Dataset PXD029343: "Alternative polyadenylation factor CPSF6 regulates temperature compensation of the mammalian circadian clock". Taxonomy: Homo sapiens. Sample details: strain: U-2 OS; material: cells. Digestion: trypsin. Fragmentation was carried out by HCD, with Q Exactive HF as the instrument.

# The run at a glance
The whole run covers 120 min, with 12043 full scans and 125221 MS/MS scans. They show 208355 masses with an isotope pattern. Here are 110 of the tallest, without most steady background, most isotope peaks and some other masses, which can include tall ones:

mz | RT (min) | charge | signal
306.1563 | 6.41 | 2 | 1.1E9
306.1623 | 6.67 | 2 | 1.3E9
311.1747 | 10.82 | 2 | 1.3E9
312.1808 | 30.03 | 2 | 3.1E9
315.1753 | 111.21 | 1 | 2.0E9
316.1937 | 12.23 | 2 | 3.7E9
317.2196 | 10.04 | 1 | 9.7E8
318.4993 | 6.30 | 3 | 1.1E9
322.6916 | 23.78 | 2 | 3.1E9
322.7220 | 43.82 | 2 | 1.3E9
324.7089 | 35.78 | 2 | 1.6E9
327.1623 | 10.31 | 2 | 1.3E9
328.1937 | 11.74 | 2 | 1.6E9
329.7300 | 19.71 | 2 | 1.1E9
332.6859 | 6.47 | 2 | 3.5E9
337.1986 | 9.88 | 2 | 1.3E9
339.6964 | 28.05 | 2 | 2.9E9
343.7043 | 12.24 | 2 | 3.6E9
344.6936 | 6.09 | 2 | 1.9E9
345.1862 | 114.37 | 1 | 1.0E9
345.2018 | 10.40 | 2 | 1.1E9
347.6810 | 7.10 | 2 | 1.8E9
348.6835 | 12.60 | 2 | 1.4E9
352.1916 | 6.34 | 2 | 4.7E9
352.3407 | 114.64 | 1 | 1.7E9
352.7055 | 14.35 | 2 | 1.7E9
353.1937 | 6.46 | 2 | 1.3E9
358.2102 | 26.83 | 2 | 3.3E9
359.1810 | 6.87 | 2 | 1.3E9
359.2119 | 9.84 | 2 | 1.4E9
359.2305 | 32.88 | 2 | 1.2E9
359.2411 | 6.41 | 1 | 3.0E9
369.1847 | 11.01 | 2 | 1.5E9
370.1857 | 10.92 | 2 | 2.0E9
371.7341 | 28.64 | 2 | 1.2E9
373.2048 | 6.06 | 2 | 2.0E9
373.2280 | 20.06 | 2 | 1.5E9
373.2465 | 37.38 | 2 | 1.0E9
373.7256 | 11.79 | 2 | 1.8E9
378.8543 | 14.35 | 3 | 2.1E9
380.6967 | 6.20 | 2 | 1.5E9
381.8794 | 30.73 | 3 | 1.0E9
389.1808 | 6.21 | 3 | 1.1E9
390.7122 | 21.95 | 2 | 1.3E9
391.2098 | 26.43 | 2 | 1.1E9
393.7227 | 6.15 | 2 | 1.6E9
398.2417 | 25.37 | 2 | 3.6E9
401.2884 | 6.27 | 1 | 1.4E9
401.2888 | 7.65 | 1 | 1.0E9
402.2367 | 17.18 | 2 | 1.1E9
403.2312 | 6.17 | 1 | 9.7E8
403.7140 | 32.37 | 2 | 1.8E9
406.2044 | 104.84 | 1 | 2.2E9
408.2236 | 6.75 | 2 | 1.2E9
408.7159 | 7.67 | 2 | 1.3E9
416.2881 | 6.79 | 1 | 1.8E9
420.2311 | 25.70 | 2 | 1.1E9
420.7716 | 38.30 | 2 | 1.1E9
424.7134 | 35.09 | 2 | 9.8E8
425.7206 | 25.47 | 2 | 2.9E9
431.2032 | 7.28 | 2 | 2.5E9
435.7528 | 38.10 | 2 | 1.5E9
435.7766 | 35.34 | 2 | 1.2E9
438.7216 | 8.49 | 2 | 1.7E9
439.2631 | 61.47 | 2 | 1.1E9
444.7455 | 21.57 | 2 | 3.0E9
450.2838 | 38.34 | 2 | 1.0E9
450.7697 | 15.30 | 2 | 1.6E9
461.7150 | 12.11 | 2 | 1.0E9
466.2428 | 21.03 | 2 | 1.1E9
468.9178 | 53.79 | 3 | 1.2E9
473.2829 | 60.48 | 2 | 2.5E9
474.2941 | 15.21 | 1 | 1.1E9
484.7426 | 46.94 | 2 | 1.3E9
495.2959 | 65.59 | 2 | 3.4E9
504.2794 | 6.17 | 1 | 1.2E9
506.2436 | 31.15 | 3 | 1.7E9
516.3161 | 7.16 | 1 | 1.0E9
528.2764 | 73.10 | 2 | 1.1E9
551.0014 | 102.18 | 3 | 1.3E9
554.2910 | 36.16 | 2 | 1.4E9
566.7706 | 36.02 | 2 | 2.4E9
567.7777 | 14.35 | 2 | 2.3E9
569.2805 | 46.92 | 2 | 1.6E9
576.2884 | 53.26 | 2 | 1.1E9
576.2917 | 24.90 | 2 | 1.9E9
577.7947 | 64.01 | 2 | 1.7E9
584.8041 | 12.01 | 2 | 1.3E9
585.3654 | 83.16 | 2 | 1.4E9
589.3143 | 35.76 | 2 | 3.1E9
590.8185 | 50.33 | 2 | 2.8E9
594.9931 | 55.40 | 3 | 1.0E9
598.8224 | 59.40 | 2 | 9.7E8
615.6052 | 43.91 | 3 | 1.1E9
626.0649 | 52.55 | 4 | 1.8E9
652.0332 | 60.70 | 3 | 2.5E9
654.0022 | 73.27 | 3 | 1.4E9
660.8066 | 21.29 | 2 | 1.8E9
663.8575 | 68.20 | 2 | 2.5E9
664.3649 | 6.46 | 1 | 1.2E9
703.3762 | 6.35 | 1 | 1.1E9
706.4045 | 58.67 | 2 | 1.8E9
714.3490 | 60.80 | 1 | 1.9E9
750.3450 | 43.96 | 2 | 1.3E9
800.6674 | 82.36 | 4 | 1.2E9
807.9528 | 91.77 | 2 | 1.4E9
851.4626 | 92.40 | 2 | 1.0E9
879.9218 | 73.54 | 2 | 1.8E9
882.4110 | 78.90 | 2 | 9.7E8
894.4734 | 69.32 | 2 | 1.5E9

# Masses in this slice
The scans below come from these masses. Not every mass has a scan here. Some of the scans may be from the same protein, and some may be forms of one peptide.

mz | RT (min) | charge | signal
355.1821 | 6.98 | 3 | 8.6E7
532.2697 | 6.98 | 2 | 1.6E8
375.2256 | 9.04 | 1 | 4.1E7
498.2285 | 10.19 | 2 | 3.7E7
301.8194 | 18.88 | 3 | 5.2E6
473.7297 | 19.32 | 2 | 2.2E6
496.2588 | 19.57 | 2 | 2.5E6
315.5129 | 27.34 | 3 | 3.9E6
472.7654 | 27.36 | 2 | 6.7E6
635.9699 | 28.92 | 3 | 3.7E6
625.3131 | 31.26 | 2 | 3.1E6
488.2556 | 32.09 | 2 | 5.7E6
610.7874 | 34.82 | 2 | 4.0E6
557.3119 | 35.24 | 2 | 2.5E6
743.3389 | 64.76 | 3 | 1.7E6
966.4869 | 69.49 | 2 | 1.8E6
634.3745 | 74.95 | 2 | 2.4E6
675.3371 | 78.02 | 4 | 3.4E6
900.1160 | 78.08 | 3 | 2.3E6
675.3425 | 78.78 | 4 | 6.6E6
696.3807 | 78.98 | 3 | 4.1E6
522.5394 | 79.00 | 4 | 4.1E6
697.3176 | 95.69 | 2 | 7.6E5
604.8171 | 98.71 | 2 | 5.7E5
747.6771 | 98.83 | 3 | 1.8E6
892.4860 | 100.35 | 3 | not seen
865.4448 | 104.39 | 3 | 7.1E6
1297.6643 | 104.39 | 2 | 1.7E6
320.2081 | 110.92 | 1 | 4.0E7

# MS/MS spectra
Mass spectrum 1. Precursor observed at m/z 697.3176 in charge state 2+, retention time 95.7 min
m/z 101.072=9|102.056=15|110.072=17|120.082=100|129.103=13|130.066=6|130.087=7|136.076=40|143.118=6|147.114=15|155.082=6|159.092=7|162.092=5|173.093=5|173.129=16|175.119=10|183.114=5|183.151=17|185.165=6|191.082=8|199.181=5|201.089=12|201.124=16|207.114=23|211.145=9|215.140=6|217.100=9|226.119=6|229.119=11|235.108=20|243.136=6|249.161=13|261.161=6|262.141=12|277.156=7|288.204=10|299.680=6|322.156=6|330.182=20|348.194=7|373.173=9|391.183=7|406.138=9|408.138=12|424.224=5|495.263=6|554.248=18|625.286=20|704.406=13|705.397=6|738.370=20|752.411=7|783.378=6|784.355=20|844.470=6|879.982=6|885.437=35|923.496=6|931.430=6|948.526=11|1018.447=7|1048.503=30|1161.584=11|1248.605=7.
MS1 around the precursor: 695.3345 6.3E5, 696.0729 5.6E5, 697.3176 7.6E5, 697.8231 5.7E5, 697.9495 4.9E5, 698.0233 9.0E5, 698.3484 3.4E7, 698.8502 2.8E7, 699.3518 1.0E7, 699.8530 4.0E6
Top hit: LDFSFPDDYFK - 90%
Protein: Triple functional domain protein (TRIO, O75962)
Peak labels: [(120.082, "Imm-F"), (129.103, "y1-H2O"), (130.087, "y1-NH3"), (136.076, "Imm-Y"), (147.114, "y1"), (201.124, "a2"), (229.119, "b2"), (277.156, "y2-NH3"), (348.194, "a3"), (784.355, "y6"), (931.430, "y7")]

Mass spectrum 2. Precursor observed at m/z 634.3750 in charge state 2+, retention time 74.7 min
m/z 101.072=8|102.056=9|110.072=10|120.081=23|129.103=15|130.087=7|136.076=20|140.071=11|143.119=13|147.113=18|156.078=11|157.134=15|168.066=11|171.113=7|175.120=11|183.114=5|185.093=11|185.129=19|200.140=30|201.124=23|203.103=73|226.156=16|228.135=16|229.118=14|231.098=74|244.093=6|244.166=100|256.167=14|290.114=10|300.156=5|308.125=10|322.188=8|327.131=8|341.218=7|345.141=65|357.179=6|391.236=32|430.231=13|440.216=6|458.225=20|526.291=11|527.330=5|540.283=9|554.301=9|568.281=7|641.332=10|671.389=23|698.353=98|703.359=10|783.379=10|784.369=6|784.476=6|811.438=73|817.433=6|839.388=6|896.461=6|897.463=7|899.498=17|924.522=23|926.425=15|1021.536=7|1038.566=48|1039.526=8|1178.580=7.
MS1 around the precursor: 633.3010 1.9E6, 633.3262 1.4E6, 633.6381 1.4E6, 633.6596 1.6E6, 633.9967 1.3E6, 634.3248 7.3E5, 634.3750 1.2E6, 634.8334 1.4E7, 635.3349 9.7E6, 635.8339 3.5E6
Top hit: ALALDLGSPAALR - 90%
Protein: Rho guanine nucleotide exchange factor 40 (ARHGEF40, Q8TER5)
Peak labels: [(157.134, "a2"), (175.120, "y1"), (185.129, "b2"), (256.167, "b3"), (527.330, "y5"), (671.389, "y7"), (784.476, "y8"), (899.498, "y9")]
Looks chimeric with: TENLLGSYFPK/2 at m/z 634.83, with y1 147.113, b2 231.098, y2 244.166, b3 345.141, y3 391.236, b4 458.225, y4 554.301, y5 641.332, y6 698.353, y7 811.438, y8 924.522, y9 1038.566

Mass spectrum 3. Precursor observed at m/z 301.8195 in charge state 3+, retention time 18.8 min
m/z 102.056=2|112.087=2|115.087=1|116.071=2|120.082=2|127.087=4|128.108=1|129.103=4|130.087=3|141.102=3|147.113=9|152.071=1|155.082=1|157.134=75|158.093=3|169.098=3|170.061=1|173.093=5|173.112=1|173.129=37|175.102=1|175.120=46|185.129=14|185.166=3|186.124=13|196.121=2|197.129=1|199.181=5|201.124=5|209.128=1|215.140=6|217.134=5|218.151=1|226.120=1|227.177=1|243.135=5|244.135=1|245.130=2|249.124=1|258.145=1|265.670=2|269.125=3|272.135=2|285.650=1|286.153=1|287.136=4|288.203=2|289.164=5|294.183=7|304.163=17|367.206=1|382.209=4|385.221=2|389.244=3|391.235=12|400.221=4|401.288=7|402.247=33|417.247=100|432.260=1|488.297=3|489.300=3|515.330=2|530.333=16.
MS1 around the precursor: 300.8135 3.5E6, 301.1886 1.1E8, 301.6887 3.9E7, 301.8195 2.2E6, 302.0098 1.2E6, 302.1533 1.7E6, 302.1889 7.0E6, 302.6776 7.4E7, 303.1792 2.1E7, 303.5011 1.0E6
Top hit: EDELELR - 80% or another sequence or form - 20%
Protein: Vinexin (SORBS3, O60504) (or a close relative), if the peptide is right
Peak labels: [(102.056, "a1"), (112.087, "Imm-R-NH3"), (158.093, "y1-NH3"), (175.120, "y1"), (209.128, "y3++"), (265.670, "y4++"), (288.203, "y2"), (400.221, "y3-NH3"), (417.247, "y3"), (530.333, "y4")]

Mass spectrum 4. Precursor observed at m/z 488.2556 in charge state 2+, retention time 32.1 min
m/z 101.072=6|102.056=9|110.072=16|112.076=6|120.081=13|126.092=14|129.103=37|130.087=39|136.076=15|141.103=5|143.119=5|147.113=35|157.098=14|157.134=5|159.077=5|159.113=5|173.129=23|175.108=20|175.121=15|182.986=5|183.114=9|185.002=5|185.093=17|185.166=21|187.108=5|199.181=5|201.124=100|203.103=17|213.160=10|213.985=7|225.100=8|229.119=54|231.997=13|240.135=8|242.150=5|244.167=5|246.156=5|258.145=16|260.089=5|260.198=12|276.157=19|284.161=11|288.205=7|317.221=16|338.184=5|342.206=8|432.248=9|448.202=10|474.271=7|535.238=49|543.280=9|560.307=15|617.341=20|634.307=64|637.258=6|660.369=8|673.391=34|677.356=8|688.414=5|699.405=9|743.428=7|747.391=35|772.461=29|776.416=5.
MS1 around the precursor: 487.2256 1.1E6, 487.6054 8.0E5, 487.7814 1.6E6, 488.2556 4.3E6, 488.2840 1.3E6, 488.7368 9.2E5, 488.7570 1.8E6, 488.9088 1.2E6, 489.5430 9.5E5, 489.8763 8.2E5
Top hit: DLIVSGDEK - 99%
Protein: Gem-associated protein 5 (GEMIN5, Q8TEQ6)
Peak labels: [(102.056, "Imm-E"), (129.103, "y1-H2O"), (130.087, "y1-NH3"), (147.113, "y1"), (159.113, "internal-VS-CO"), (185.166, "internal-IV-CO"), (187.108, "internal-VS"), (201.124, "a2"), (213.160, "internal-IV"), (229.119, "b2"), (258.145, "y2-H2O"), (260.089, "internal-SGD"), (276.157, "y2"), (342.206, "b3"), (448.202, "y4"), (535.238, "y5"), (634.307, "y6"), (747.391, "y7")]

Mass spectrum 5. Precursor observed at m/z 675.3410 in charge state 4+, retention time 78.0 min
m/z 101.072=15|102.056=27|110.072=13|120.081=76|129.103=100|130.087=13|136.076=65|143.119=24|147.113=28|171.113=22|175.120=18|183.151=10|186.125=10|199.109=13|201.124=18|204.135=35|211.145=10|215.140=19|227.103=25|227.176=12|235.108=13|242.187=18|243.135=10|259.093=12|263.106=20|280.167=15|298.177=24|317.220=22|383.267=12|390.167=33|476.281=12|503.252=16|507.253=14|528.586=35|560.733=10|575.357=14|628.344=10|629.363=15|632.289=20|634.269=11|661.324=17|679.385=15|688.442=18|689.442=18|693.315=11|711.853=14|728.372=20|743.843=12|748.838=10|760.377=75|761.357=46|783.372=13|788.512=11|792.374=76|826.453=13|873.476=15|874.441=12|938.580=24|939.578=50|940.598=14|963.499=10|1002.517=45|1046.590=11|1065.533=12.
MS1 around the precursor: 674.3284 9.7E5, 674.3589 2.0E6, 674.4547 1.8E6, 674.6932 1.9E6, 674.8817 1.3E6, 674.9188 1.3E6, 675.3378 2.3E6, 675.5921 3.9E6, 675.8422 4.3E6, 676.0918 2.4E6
Top hit: LKPEYLEELPTM(+15.99)M(+15.99)QHFSQFLGK - 99%
Protein: Glutathione S-transferase Mu 4 (GSTM4, Q03013)
Peak labels: [(101.072, "Imm-Q"), (102.056, "Imm-E"), (110.072, "Imm-H"), (120.081, "Imm-F"), (129.103, "y1-H2O"), (130.087, "y1-NH3"), (136.076, "Imm-Y"), (147.113, "y1"), (186.125, "y2-H2O"), (204.135, "y2"), (242.187, "b2"), (317.220, "y3"), (390.167, "internal-PEY"), (503.252, "internal-PEYL"), (528.586, "y13+++"), (679.385, "y6"), (711.853, "y12-CH4SO++"), (743.843, "y12++"), (760.377, "y13-CH4SO++"), (783.372, "y13-H2O++"), (792.374, "y13++"), (826.453, "y7"), (873.476, "b7"), (1002.517, "b8")]

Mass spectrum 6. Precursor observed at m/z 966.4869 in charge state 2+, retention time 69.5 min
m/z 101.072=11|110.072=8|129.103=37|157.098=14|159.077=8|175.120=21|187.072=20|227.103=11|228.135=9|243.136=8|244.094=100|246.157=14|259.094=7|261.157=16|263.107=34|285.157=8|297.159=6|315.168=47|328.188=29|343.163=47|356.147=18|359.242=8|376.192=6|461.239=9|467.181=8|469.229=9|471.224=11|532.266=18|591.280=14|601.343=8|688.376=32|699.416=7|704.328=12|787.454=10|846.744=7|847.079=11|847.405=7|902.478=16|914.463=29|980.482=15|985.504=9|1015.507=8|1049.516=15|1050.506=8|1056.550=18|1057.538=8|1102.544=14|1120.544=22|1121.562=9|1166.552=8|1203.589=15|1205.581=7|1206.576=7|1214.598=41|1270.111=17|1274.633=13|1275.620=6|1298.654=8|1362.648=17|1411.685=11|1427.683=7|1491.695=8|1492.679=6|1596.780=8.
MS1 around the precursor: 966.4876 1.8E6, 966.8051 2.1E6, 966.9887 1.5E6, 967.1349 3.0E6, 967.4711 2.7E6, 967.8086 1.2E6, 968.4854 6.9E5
Top hit: VDILENQAM(+15.99)DVSNQLAR - 99%
Protein: Glutathione S-transferase Mu 4 (GSTM4, Q03013)
Peak labels: [(101.072, "Imm-Q"), (175.120, "y1"), (246.157, "y2"), (328.188, "b3"), (359.242, "y3"), (601.343, "y5"), (688.376, "y6"), (902.478, "y8"), (985.504, "y9-CH4SO"), (1049.516, "y9"), (1056.550, "y10-CH4SO"), (1102.544, "y10-H2O"), (1120.544, "y10"), (1298.654, "y12-CH4SO"), (1362.648, "y12"), (1491.695, "y13")]
Looks chimeric with: DAGVQPEEISYINAHATSTPLGDAAENK/3 at m/z 966.80, with b2 187.072, b3 244.094, y2 261.157, b4 343.163, y4 461.239, b5 471.224, y7 704.328, y9 914.463, y10 1015.507, y12 1203.589, y13 1274.633, y14 1411.685

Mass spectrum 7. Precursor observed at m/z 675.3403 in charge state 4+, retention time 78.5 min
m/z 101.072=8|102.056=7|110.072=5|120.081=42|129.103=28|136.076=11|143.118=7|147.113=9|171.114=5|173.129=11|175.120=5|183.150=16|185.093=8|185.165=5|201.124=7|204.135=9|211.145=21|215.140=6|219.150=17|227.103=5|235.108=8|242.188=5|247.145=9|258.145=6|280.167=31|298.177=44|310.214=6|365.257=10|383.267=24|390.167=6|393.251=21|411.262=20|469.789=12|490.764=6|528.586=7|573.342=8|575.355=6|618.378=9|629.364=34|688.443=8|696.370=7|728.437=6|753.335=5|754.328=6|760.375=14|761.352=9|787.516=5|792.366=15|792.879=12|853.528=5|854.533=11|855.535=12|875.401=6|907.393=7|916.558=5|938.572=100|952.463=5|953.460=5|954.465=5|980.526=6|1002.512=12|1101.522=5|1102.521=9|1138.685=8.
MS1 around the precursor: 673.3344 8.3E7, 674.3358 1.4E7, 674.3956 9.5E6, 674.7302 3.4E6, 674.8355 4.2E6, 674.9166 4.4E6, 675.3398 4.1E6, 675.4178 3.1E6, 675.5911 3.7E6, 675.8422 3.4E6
The same precursor as scan 5. Recurring here: that scan's b2, b8, y1, y2, y13++ and y13+++.
Top hit: LKPEYLEELPTM(+15.99)M(+15.99)QHFSQFLGK - 60% or another sequence or form - 40%
Protein: Glutathione S-transferase Mu 4 (GSTM4, Q03013), if the peptide is right
Peak labels: [(101.072, "Imm-Q"), (102.056, "Imm-E"), (110.072, "Imm-H"), (120.081, "Imm-F"), (129.103, "y1-H2O"), (136.076, "Imm-Y"), (147.113, "y1"), (204.135, "y2"), (242.188, "b2"), (528.586, "y13+++"), (760.375, "y13-CH4SO++"), (792.366, "y13++"), (1002.512, "b8")]

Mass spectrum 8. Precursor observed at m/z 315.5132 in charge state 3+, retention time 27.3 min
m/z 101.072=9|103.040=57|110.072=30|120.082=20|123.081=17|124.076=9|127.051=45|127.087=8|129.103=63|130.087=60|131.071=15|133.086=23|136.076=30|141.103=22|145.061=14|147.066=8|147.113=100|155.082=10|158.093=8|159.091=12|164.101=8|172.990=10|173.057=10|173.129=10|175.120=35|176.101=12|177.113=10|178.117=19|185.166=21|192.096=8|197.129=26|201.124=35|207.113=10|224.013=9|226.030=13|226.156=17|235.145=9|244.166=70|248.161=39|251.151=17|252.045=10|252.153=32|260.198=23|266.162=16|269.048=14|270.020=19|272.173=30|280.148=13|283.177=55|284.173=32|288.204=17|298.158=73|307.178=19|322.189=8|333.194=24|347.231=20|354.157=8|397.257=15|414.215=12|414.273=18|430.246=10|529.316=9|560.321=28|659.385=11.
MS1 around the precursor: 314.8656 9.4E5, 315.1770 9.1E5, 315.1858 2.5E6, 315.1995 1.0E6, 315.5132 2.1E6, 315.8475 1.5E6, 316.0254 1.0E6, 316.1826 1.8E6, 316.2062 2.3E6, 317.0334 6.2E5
Top hit: GDIVYIHK - 99%
Protein: Vinexin (SORBS3, O60504)
Peak labels: [(110.072, "Imm-H"), (129.103, "y1-H2O"), (130.087, "y1-NH3"), (136.076, "Imm-Y"), (145.061, "a2"), (147.113, "y1"), (173.057, "b2"), (266.162, "y2-H2O"), (284.173, "y2"), (397.257, "y3"), (414.215, "internal-YIH"), (560.321, "y4"), (659.385, "y5")]

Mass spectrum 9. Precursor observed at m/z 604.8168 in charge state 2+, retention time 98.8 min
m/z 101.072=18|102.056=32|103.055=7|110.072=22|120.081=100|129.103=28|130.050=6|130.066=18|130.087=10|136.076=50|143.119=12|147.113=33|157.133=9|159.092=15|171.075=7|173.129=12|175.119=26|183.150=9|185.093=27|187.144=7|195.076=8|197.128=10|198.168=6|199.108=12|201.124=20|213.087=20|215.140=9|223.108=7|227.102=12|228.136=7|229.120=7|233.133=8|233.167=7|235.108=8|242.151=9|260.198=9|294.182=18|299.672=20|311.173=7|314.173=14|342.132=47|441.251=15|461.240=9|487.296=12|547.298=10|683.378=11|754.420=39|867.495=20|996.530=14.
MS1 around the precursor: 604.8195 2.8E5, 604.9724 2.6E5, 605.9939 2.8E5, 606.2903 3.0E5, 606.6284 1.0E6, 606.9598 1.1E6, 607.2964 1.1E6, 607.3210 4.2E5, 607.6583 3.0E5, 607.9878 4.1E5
Top hit: DPEIAELFFK - 99%
Protein: Serine/threonine-protein kinase TAO1 (TAOK1, Q7L7X3)
Peak labels: [(102.056, "Imm-E"), (120.081, "Imm-F"), (129.103, "y1-H2O"), (130.087, "y1-NH3"), (147.113, "y1"), (185.093, "a2"), (195.076, "b2-H2O"), (199.108, "internal-PE-CO"), (213.087, "b2"), (227.102, "internal-PE"), (294.182, "y2"), (314.173, "internal-EIA"), (342.132, "b3"), (441.251, "y3"), (461.240, "internal-AELF"), (547.298, "y9++"), (683.378, "y5"), (754.420, "y6"), (867.495, "y7"), (996.530, "y8")]

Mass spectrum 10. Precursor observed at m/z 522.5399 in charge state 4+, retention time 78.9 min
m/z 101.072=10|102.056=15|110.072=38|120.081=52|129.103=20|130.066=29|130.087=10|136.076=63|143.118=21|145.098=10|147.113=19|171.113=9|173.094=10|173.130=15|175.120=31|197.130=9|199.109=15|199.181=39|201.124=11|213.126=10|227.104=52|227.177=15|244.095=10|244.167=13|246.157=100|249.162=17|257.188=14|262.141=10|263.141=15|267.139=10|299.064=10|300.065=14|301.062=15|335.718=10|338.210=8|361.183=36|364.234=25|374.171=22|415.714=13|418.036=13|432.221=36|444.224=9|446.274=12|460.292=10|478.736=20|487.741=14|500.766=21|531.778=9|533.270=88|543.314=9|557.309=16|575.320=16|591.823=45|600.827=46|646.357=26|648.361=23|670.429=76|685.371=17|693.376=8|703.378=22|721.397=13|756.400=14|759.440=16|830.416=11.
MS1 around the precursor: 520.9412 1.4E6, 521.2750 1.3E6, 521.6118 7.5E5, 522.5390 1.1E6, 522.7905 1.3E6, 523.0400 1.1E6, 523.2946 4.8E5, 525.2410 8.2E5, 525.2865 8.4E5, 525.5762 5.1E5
Top hit: ILHVDN(+0.98)HIGISIAGLTADAR - 90%
Protein: Proteasome subunit alpha type-1 (PSMA1, P25786)
Peak labels: [(110.072, "Imm-H"), (143.118, "internal-IG-CO"), (145.098, "internal-TA-CO"), (171.113, "internal-IG"), (173.094, "internal-TA"), (173.130, "internal-IS-CO"), (175.120, "y1"), (199.181, "a2"), (201.124, "internal-IS"), (227.177, "b2"), (246.157, "y2"), (267.139, "y5++"), (361.183, "y3"), (364.234, "b3"), (415.714, "b7++"), (432.221, "y4"), (500.766, "b9++"), (533.270, "y5"), (557.309, "b10++"), (591.823, "b11-H2O++"), (600.827, "b11++"), (646.357, "y6"), (648.361, "b12-H2O++"), (685.371, "y7-H2O"), (703.378, "y7"), (721.397, "b14++"), (756.400, "y8-H2O"), (830.416, "b7")]

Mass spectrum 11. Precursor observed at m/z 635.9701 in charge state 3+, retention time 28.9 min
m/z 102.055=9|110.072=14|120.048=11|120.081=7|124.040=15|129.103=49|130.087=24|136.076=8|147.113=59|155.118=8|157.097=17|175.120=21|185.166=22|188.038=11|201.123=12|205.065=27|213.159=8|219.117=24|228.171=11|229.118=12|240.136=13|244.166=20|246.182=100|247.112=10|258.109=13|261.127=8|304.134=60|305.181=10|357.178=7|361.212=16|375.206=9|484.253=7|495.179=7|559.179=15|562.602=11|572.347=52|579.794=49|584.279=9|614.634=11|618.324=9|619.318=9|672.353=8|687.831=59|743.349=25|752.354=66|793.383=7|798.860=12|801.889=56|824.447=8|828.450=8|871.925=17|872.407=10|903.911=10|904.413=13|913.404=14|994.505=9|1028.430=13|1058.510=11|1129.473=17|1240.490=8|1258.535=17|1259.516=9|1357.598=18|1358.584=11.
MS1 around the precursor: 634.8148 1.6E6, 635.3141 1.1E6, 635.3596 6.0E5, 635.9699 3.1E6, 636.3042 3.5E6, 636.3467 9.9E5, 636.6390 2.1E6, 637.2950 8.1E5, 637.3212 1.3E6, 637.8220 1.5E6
Top hit: VGM(+15.99)VETN(+0.98)SQDRPVDDVK - 98%
Protein: Peptidyl-prolyl cis-trans isomerase-like 1 (PPIL1, Q9Y3C6)
Peak labels: [(102.055, "Imm-E"), (129.103, "a2"), (130.087, "y1-NH3"), (147.113, "y1"), (157.097, "b2"), (201.123, "internal-VE-CO"), (205.065, "internal-GM(+15.99)"), (219.117, "internal-M(+15.99)V-CO"), (228.171, "y2-H2O"), (229.118, "internal-VE"), (240.136, "b3-CH4SO"), (246.182, "y2"), (247.112, "internal-M(+15.99)V"), (304.134, "b3"), (361.212, "y3"), (579.794, "y10++"), (614.634, "prec-CH4SO+++"), (672.353, "y6"), (687.831, "y12++"), (743.349, "y13-H2O++"), (752.354, "y13++"), (793.383, "y14-NH3++"), (801.889, "y14++"), (828.450, "y7"), (903.911, "y16++"), (904.413, "y16++ M+1")]

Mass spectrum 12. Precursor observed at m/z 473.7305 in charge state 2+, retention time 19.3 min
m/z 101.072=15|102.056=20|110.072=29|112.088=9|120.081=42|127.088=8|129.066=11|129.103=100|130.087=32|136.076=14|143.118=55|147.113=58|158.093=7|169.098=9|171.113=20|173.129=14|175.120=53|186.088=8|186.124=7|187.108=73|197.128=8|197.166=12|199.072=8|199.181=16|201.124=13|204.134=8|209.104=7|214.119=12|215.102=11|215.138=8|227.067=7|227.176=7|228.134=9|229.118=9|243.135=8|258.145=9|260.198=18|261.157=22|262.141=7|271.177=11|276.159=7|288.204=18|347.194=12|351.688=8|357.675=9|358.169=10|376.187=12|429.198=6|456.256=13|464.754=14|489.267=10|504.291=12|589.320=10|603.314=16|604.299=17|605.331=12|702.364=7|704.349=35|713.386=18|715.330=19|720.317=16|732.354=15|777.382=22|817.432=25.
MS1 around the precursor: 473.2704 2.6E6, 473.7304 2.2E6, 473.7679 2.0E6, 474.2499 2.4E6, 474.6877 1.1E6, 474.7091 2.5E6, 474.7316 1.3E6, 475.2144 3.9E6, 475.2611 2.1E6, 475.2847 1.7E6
Top hit: DVQDLDGGK - 99%
Protein: RUN and FYVE domain-containing protein 1 (RUFY1, Q96T51)
Peak labels: [(101.072, "Imm-Q"), (129.103, "y1-H2O"), (130.087, "y1-NH3"), (147.113, "y1"), (186.124, "y2-H2O"), (187.108, "a2"), (204.134, "y2"), (215.102, "b2"), (261.157, "y3"), (357.675, "y7-H2O++"), (358.169, "y4-H2O"), (376.187, "y4"), (489.267, "y5"), (604.299, "y6"), (715.330, "y7-NH3"), (732.354, "y7")]
Looks chimeric with: KIDLEAEK/2 at m/z 473.27, with y3 347.194, y5 589.320, y6 704.349, y7 817.432

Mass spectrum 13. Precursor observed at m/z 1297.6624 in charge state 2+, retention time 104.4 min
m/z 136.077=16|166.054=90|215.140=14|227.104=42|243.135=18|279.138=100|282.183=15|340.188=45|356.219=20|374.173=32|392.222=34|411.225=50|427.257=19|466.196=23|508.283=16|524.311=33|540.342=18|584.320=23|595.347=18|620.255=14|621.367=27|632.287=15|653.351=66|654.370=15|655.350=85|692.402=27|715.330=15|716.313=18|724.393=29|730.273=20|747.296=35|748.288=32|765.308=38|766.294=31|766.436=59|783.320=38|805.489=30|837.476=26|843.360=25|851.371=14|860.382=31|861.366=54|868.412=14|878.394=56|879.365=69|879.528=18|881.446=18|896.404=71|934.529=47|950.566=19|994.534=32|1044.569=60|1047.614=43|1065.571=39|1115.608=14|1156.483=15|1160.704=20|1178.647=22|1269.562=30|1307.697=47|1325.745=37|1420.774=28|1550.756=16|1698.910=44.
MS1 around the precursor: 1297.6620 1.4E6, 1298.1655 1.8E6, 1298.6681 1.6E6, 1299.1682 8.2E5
Top hit: YTNSSTEIPEFPIAPEIALELLM(+15.99) - 90%
Protein: Elongin-C (ELOC, Q15369)
Peak labels: [(136.077, "Imm-Y"), (166.054, "y1"), (215.140, "y2-CH4SO"), (279.138, "y2"), (282.183, "internal-PIA"), (340.188, "internal-EIP"), (356.219, "internal-LEL"), (374.173, "internal-PEF"), (392.222, "y3"), (411.225, "internal-IAPE"), (427.257, "internal-EIAL"), (466.196, "b4"), (524.311, "internal-PEIAL"), (621.367, "internal-PIAPEI"), (653.351, "internal-PEIALE"), (655.350, "internal-PEFPIA"), (765.308, "b7-H2O"), (766.294, "b7-NH3"), (783.320, "b7"), (868.412, "a8"), (878.394, "b8-H2O"), (896.404, "b8"), (1044.569, "y9"), (1115.608, "y10"), (1269.562, "b11"), (1325.745, "y12"), (1550.756, "b14"), (1698.910, "y15")]

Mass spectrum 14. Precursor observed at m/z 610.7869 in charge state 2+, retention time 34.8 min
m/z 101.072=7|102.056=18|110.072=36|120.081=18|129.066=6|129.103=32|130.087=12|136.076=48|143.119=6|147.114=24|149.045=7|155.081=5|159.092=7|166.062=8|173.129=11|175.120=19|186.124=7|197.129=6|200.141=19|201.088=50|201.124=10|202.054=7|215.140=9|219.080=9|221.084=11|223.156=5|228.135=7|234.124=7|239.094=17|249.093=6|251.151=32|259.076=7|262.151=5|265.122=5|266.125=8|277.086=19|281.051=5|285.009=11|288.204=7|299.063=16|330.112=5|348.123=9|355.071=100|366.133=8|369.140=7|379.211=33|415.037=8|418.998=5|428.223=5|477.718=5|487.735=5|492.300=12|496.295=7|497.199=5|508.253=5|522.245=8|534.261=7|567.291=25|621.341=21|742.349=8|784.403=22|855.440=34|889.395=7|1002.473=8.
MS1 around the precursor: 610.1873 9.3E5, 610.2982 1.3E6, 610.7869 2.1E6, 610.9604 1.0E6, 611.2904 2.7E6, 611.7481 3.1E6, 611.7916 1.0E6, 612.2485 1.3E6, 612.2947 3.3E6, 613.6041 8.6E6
Top hit: IHQIEYAM(+15.99)EA - 99%
Protein: Proteasome subunit alpha type-1 (PSMA1, P25786)
Peak labels: [(101.072, "Imm-Q"), (102.056, "Imm-E"), (110.072, "Imm-H"), (136.076, "Imm-Y"), (201.088, "y2-H2O"), (223.156, "a2"), (251.151, "b2"), (348.123, "y3-H2O"), (366.133, "y3"), (379.211, "b3"), (428.223, "b7++"), (492.300, "b4"), (508.253, "internal-HQIE"), (534.261, "internal-QIEY"), (621.341, "b5"), (784.403, "b6"), (855.440, "b7"), (1002.473, "b8")]

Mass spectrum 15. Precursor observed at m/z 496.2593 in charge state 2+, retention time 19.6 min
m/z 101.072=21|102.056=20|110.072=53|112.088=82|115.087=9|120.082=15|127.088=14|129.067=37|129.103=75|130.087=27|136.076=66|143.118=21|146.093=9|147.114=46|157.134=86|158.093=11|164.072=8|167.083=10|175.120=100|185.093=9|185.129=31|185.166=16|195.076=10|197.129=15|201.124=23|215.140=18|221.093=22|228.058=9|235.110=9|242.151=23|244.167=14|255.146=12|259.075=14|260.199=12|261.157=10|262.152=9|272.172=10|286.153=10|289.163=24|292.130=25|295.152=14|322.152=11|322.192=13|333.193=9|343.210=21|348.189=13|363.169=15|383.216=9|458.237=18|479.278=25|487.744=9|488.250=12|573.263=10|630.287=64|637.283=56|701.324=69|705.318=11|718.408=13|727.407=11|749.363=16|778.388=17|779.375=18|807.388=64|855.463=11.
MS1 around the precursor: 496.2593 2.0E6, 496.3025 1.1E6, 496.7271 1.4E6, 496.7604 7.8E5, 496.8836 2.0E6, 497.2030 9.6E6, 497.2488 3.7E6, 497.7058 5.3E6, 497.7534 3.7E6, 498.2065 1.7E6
Top hit: ALGISSDSNK - 99%
Protein: Triple functional domain protein (TRIO, O75962)
Peak labels: [(129.103, "y1-H2O"), (130.087, "y1-NH3"), (147.114, "y1"), (157.134, "a2"), (185.129, "b2"), (242.151, "b3"), (261.157, "y2"), (348.189, "y3"), (487.744, "prec-NH3++"), (637.283, "y6"), (807.388, "y8")]

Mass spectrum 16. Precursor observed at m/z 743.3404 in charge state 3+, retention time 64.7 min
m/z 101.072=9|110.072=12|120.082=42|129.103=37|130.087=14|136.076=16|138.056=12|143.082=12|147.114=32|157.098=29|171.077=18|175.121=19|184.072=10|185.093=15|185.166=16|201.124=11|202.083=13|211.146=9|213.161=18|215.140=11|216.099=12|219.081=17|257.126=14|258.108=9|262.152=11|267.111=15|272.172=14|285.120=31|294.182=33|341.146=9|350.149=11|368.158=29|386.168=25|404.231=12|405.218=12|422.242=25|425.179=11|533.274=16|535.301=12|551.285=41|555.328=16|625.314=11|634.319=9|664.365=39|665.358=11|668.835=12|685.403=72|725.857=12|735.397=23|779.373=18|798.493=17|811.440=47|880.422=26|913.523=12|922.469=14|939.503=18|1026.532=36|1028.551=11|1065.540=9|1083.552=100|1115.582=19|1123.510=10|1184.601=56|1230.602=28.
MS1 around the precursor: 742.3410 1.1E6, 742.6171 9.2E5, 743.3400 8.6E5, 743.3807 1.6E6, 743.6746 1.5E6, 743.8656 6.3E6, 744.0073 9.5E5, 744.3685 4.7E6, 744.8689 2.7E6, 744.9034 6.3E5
Top hit: AM(+15.99)LSGPGQFAENETN(+0.98)EVNFR - 75% or another sequence or form - 25%
Protein: Elongin-C (ELOC, Q15369), if the peptide is right
Peak labels: [(101.072, "Imm-Q"), (120.082, "Imm-F"), (175.121, "y1"), (219.081, "b2"), (535.301, "y4"), (779.373, "y6"), (880.422, "y7"), (1123.510, "y9")]

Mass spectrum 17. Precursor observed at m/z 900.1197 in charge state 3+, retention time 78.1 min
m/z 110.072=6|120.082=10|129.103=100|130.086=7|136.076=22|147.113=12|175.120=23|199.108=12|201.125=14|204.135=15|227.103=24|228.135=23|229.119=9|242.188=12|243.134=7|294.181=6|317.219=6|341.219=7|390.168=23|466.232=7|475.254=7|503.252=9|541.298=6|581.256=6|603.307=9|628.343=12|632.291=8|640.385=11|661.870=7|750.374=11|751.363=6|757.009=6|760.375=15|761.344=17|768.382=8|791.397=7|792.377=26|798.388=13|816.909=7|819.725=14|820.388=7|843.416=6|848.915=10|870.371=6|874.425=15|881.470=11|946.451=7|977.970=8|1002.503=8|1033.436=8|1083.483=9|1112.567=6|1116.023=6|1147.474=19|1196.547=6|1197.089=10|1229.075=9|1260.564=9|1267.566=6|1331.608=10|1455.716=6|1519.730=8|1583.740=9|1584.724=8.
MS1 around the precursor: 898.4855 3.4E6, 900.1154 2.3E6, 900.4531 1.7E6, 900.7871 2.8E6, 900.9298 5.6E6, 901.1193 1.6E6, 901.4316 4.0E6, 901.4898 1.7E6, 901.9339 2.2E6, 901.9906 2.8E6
Same neutral mass as scan 5, at another charge and at about the same time. Recurring here: that scan's b2, b8, y1, y2, y3 and y13++.
Top hit: LKPEYLEELPTM(+15.99)M(+15.99)QHFSQFLGK - 90%
Protein: Glutathione S-transferase Mu 4 (GSTM4, Q03013)
Peak labels: [(110.072, "Imm-H"), (120.082, "Imm-F"), (129.103, "y1-H2O"), (130.086, "y1-NH3"), (136.076, "Imm-Y"), (147.113, "y1"), (204.135, "y2"), (242.188, "b2"), (317.219, "y3"), (390.168, "internal-PEY"), (503.252, "internal-PEYL"), (632.291, "internal-PEYLE"), (760.375, "y13-CH4SO++"), (792.377, "y13++"), (819.725, "y20+++"), (848.915, "y14++"), (977.970, "y16++"), (1002.503, "b8"), (1116.023, "y18++"), (1197.089, "y20-CH4SO++"), (1229.075, "y20++"), (1583.740, "y13")]
Looks chimeric with: LNLEAINYM(+15.99)AADGDFK/2 at m/z 900.93, with b2 228.135, y2 294.181, b3 341.219, y4 466.232, b5 541.298, y5 581.256, y8 870.371, y9 1033.436, y10 1147.474, y11 1260.564

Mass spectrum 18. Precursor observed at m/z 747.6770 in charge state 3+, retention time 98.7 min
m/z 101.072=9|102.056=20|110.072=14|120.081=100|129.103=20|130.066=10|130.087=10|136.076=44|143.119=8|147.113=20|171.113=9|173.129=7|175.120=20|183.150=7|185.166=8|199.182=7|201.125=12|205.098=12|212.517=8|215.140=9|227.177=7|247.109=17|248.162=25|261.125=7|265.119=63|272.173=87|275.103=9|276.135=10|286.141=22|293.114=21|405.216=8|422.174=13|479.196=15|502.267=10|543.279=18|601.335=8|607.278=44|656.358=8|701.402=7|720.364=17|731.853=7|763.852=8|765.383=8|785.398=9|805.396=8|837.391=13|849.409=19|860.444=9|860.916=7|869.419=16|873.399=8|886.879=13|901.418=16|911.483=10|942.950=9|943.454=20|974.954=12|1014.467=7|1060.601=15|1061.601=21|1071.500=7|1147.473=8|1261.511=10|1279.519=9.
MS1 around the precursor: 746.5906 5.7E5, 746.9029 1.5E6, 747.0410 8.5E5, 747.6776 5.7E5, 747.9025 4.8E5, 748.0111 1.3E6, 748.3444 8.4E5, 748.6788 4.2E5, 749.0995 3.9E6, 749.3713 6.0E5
Top hit: EYFGAFGEIENIELPM(+15.99)DTK with a sodium ion in place of a proton (+21.982 Da); the site is not settled - 90%
Protein: Heterogeneous nuclear ribonucleoprotein D-like (HNRNPDL, O14979)
Peak labels: [(102.056, "a1"), (120.081, "Imm-F"), (129.103, "y1-H2O"), (130.087, "y1-NH3"), (136.076, "Imm-Y"), (147.113, "y1"), (205.098, "internal-FG"), (248.162, "y2"), (265.119, "a2"), (275.103, "b2-H2O"), (276.135, "internal-FGA"), (293.114, "b2"), (422.174, "b3-H2O"), (479.196, "b4-H2O"), (543.279, "y5-CH4SO"), (607.278, "y5"), (720.364, "y6"), (731.853, "y13-CH4SO++"), (763.852, "y13++"), (805.396, "y14-CH4SO++"), (837.391, "y14++"), (849.409, "y7"), (869.419, "y16-CH4SO++"), (901.418, "y16++"), (974.954, "y17++"), (1014.467, "b9"), (1147.473, "b10-H2O"), (1261.511, "b11-H2O"), (1279.519, "b11")]

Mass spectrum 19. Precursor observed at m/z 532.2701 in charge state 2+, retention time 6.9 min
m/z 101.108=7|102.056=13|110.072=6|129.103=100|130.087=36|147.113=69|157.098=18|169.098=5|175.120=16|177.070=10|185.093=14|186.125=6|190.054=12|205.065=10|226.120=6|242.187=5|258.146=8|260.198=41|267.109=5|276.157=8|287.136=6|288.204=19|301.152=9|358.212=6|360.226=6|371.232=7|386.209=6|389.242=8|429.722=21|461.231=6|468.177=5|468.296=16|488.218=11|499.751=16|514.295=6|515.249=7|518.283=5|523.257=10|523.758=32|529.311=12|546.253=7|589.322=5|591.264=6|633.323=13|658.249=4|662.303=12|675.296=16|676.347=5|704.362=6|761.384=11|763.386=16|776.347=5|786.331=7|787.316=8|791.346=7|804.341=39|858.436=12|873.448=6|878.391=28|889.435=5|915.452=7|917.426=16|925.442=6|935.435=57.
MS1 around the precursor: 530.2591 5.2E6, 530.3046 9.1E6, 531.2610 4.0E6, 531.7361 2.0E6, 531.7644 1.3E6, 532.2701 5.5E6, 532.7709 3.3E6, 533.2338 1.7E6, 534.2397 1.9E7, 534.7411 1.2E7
Top hit: KGDSSAEELK - 99%
Protein: Large ribosomal subunit protein eL13 (RPL13, P26373)
Peak labels: [(101.108, "a1"), (102.056, "Imm-E"), (129.103, "y1-H2O"), (130.087, "y1-NH3"), (147.113, "y1"), (169.098, "b2-NH3"), (186.125, "b2"), (242.187, "y2-H2O"), (260.198, "y2"), (301.152, "b3"), (371.232, "y3-H2O"), (389.242, "y3"), (518.283, "y4"), (523.758, "prec-NH3++"), (546.253, "b6"), (589.322, "y5"), (675.296, "b7"), (676.347, "y6"), (763.386, "y7"), (776.347, "a8"), (786.331, "b8-H2O"), (787.316, "b8-NH3"), (804.341, "b8"), (889.435, "a9"), (917.426, "b9"), (935.435, "y9")]
Looks chimeric with: M(+15.99)GPGATAGGAEK/2 at m/z 531.75, with b2 205.065, y2 276.157, y7 633.323, y8 704.362, y9 761.384, y10 858.436, y11 915.452

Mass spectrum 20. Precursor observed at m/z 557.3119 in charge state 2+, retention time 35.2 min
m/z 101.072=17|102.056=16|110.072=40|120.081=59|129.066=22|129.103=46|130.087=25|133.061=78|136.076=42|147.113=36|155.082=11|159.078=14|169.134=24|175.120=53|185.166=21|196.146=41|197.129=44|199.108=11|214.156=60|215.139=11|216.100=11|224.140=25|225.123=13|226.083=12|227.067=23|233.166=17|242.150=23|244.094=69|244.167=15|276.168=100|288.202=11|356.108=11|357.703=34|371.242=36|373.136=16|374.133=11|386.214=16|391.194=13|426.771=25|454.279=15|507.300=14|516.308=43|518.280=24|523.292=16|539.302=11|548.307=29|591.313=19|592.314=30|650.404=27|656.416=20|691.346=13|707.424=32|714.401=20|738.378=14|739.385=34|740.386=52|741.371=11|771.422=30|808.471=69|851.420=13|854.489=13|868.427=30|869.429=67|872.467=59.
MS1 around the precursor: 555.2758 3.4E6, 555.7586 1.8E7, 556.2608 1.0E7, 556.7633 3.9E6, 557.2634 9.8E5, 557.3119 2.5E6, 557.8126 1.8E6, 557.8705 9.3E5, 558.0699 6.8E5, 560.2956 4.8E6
Top hit: QLTGPVM(+15.99)PVR - 99%
Protein: Large ribosomal subunit protein eL13 (RPL13, P26373)
Peak labels: [(101.072, "a1"), (175.120, "y1"), (214.156, "a2"), (224.140, "b2-H2O"), (225.123, "b2-NH3"), (242.150, "b2"), (357.703, "y6++"), (371.242, "y3"), (386.214, "y7++"), (454.279, "y4-CH4SO"), (518.280, "y4"), (548.307, "prec-H2O++"), (650.404, "y6-CH4SO"), (707.424, "y7-CH4SO"), (714.401, "y6"), (771.422, "y7"), (808.471, "y8-CH4SO"), (872.467, "y8")]

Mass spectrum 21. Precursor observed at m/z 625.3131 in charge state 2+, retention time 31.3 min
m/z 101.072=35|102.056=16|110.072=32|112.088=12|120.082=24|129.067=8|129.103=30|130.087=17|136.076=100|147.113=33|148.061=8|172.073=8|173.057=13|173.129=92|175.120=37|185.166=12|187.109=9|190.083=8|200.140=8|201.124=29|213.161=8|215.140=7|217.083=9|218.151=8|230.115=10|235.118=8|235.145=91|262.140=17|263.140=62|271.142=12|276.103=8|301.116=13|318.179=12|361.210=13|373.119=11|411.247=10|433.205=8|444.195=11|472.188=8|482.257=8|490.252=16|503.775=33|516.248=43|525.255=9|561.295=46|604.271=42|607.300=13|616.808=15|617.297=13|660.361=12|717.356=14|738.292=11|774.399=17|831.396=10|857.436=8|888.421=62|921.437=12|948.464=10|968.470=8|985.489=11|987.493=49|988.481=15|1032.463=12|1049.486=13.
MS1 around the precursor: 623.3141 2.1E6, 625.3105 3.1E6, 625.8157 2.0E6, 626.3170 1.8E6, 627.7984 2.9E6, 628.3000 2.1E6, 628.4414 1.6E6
Top hit: SIQM(+15.99)NVAEVDK - 99%
Protein: Small ribosomal subunit protein eS21 (RPS21, P63220)
Peak labels: [(101.072, "Imm-Q"), (102.056, "Imm-E"), (129.103, "y1-H2O"), (130.087, "y1-NH3"), (147.113, "y1"), (173.129, "a2"), (201.124, "b2"), (262.140, "y2"), (361.210, "y3"), (490.252, "y4"), (516.248, "y9-H2O++"), (525.255, "y9++"), (561.295, "y5"), (660.361, "y6"), (774.399, "y7"), (857.436, "y8-CH4SO"), (921.437, "y8"), (988.481, "b9"), (1032.463, "y9-NH3"), (1049.486, "y9")]

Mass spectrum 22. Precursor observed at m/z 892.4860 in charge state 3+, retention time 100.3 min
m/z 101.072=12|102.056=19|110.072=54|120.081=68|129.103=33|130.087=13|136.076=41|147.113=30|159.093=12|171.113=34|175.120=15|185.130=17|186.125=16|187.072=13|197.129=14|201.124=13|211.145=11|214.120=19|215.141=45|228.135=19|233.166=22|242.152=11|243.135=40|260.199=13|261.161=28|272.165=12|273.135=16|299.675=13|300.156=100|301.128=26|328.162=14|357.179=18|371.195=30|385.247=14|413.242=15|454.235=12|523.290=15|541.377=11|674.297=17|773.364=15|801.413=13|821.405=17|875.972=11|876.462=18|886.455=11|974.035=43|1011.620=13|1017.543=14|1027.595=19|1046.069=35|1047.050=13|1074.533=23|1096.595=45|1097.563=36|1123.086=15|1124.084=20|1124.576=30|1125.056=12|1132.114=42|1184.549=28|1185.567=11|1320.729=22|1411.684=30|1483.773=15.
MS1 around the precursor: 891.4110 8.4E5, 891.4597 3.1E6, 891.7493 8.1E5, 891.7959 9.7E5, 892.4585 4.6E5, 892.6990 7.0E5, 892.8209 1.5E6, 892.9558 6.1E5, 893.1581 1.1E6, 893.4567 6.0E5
Top hit: IGEIATGSPVSTELGHVLIEISSTHK - 90%
Protein: BAR/IMD domain-containing adapter protein 2-like 1 (BAIAP2L1, Q9UHR4)
Peak labels: [(102.056, "Imm-E"), (110.072, "Imm-H"), (129.103, "y1-H2O"), (130.087, "y1-NH3"), (147.113, "y1"), (171.113, "b2"), (272.165, "a3"), (300.156, "b3"), (371.195, "internal-GEIA"), (385.247, "a4"), (413.242, "b4"), (801.413, "y7"), (875.972, "y16++"), (974.035, "y18++"), (1017.543, "y19++"), (1027.595, "y9"), (1046.069, "y20++"), (1096.595, "y21++"), (1123.086, "y22-H2O++"), (1132.114, "y22++"), (1320.729, "y12")]

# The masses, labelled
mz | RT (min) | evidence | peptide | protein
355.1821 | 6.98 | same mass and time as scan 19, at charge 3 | KGDSSAEELK | RPL13
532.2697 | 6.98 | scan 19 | KGDSSAEELK | RPL13
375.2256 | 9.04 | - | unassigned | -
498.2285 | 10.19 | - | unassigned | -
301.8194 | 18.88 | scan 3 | EDELELR (uncertain) | SORBS3 (or a close relative), if the peptide is right
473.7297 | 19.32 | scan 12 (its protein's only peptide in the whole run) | DVQDLDGGK | RUFY1 (rests on one peptide)
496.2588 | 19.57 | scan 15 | ALGISSDSNK | TRIO
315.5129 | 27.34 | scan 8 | GDIVYIHK | SORBS3
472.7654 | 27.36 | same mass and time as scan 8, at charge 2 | GDIVYIHK | SORBS3
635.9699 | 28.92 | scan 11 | VGM(+15.99)VETN(+0.98)SQDRPVDDVK | PPIL1
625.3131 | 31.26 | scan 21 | SIQM(+15.99)NVAEVDK | RPS21
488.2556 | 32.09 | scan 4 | DLIVSGDEK | GEMIN5
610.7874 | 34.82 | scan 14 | IHQIEYAM(+15.99)EA | PSMA1
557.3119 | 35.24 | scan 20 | QLTGPVM(+15.99)PVR | RPL13
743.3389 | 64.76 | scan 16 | AM(+15.99)LSGPGQFAENETN(+0.98)EVNFR (uncertain) | ELOC, if the peptide is right
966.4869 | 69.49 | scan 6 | VDILENQAM(+15.99)DVSNQLAR | GSTM4
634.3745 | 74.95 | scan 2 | ALALDLGSPAALR | ARHGEF40
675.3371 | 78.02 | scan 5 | LKPEYLEELPTM(+15.99)M(+15.99)QHFSQFLGK | GSTM4
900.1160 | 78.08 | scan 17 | LKPEYLEELPTM(+15.99)M(+15.99)QHFSQFLGK | GSTM4
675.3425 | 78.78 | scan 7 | LKPEYLEELPTM(+15.99)M(+15.99)QHFSQFLGK (uncertain) | GSTM4, if the peptide is right
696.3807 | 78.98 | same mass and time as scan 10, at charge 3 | ILHVDN(+0.98)HIGISIAGLTADAR | PSMA1
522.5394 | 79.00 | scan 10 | ILHVDN(+0.98)HIGISIAGLTADAR | PSMA1
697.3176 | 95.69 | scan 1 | LDFSFPDDYFK | TRIO
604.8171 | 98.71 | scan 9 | DPEIAELFFK | TAOK1
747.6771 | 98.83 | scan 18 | EYFGAFGEIENIELPM(+15.99)DTK and a sodium ion in place of a proton (+21.982 Da), position not fixed by the fragments | HNRNPDL
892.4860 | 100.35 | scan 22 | IGEIATGSPVSTELGHVLIEISSTHK | BAIAP2L1
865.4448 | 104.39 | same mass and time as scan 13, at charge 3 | YTNSSTEIPEFPIAPEIALELLM(+15.99) | ELOC
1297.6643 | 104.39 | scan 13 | YTNSSTEIPEFPIAPEIALELLM(+15.99) | ELOC
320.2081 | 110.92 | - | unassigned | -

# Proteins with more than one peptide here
- Scans 1 and 15: 2 peptides of Triple functional domain protein (TRIO, O75962). These scans cover residues 1245-1254 and 3007-3017 of its 3097 residues.
- Scans 5, 6 and 17: 2 peptides of Glutathione S-transferase Mu 4 (GSTM4, Q03013). These scans cover residues 97-113 and 123-144 of its 218 residues. Scan 7 may belong here too.
- Scans 10 and 14: 2 peptides of Proteasome subunit alpha type-1 (PSMA1, P25786). These scans cover residues 19-28 and 63-82 of its 263 residues.
- Scans 19 and 20: 2 peptides of Large ribosomal subunit protein eL13 (RPL13, P26373). These scans cover residues 136-145 and 149-158 of its 211 residues.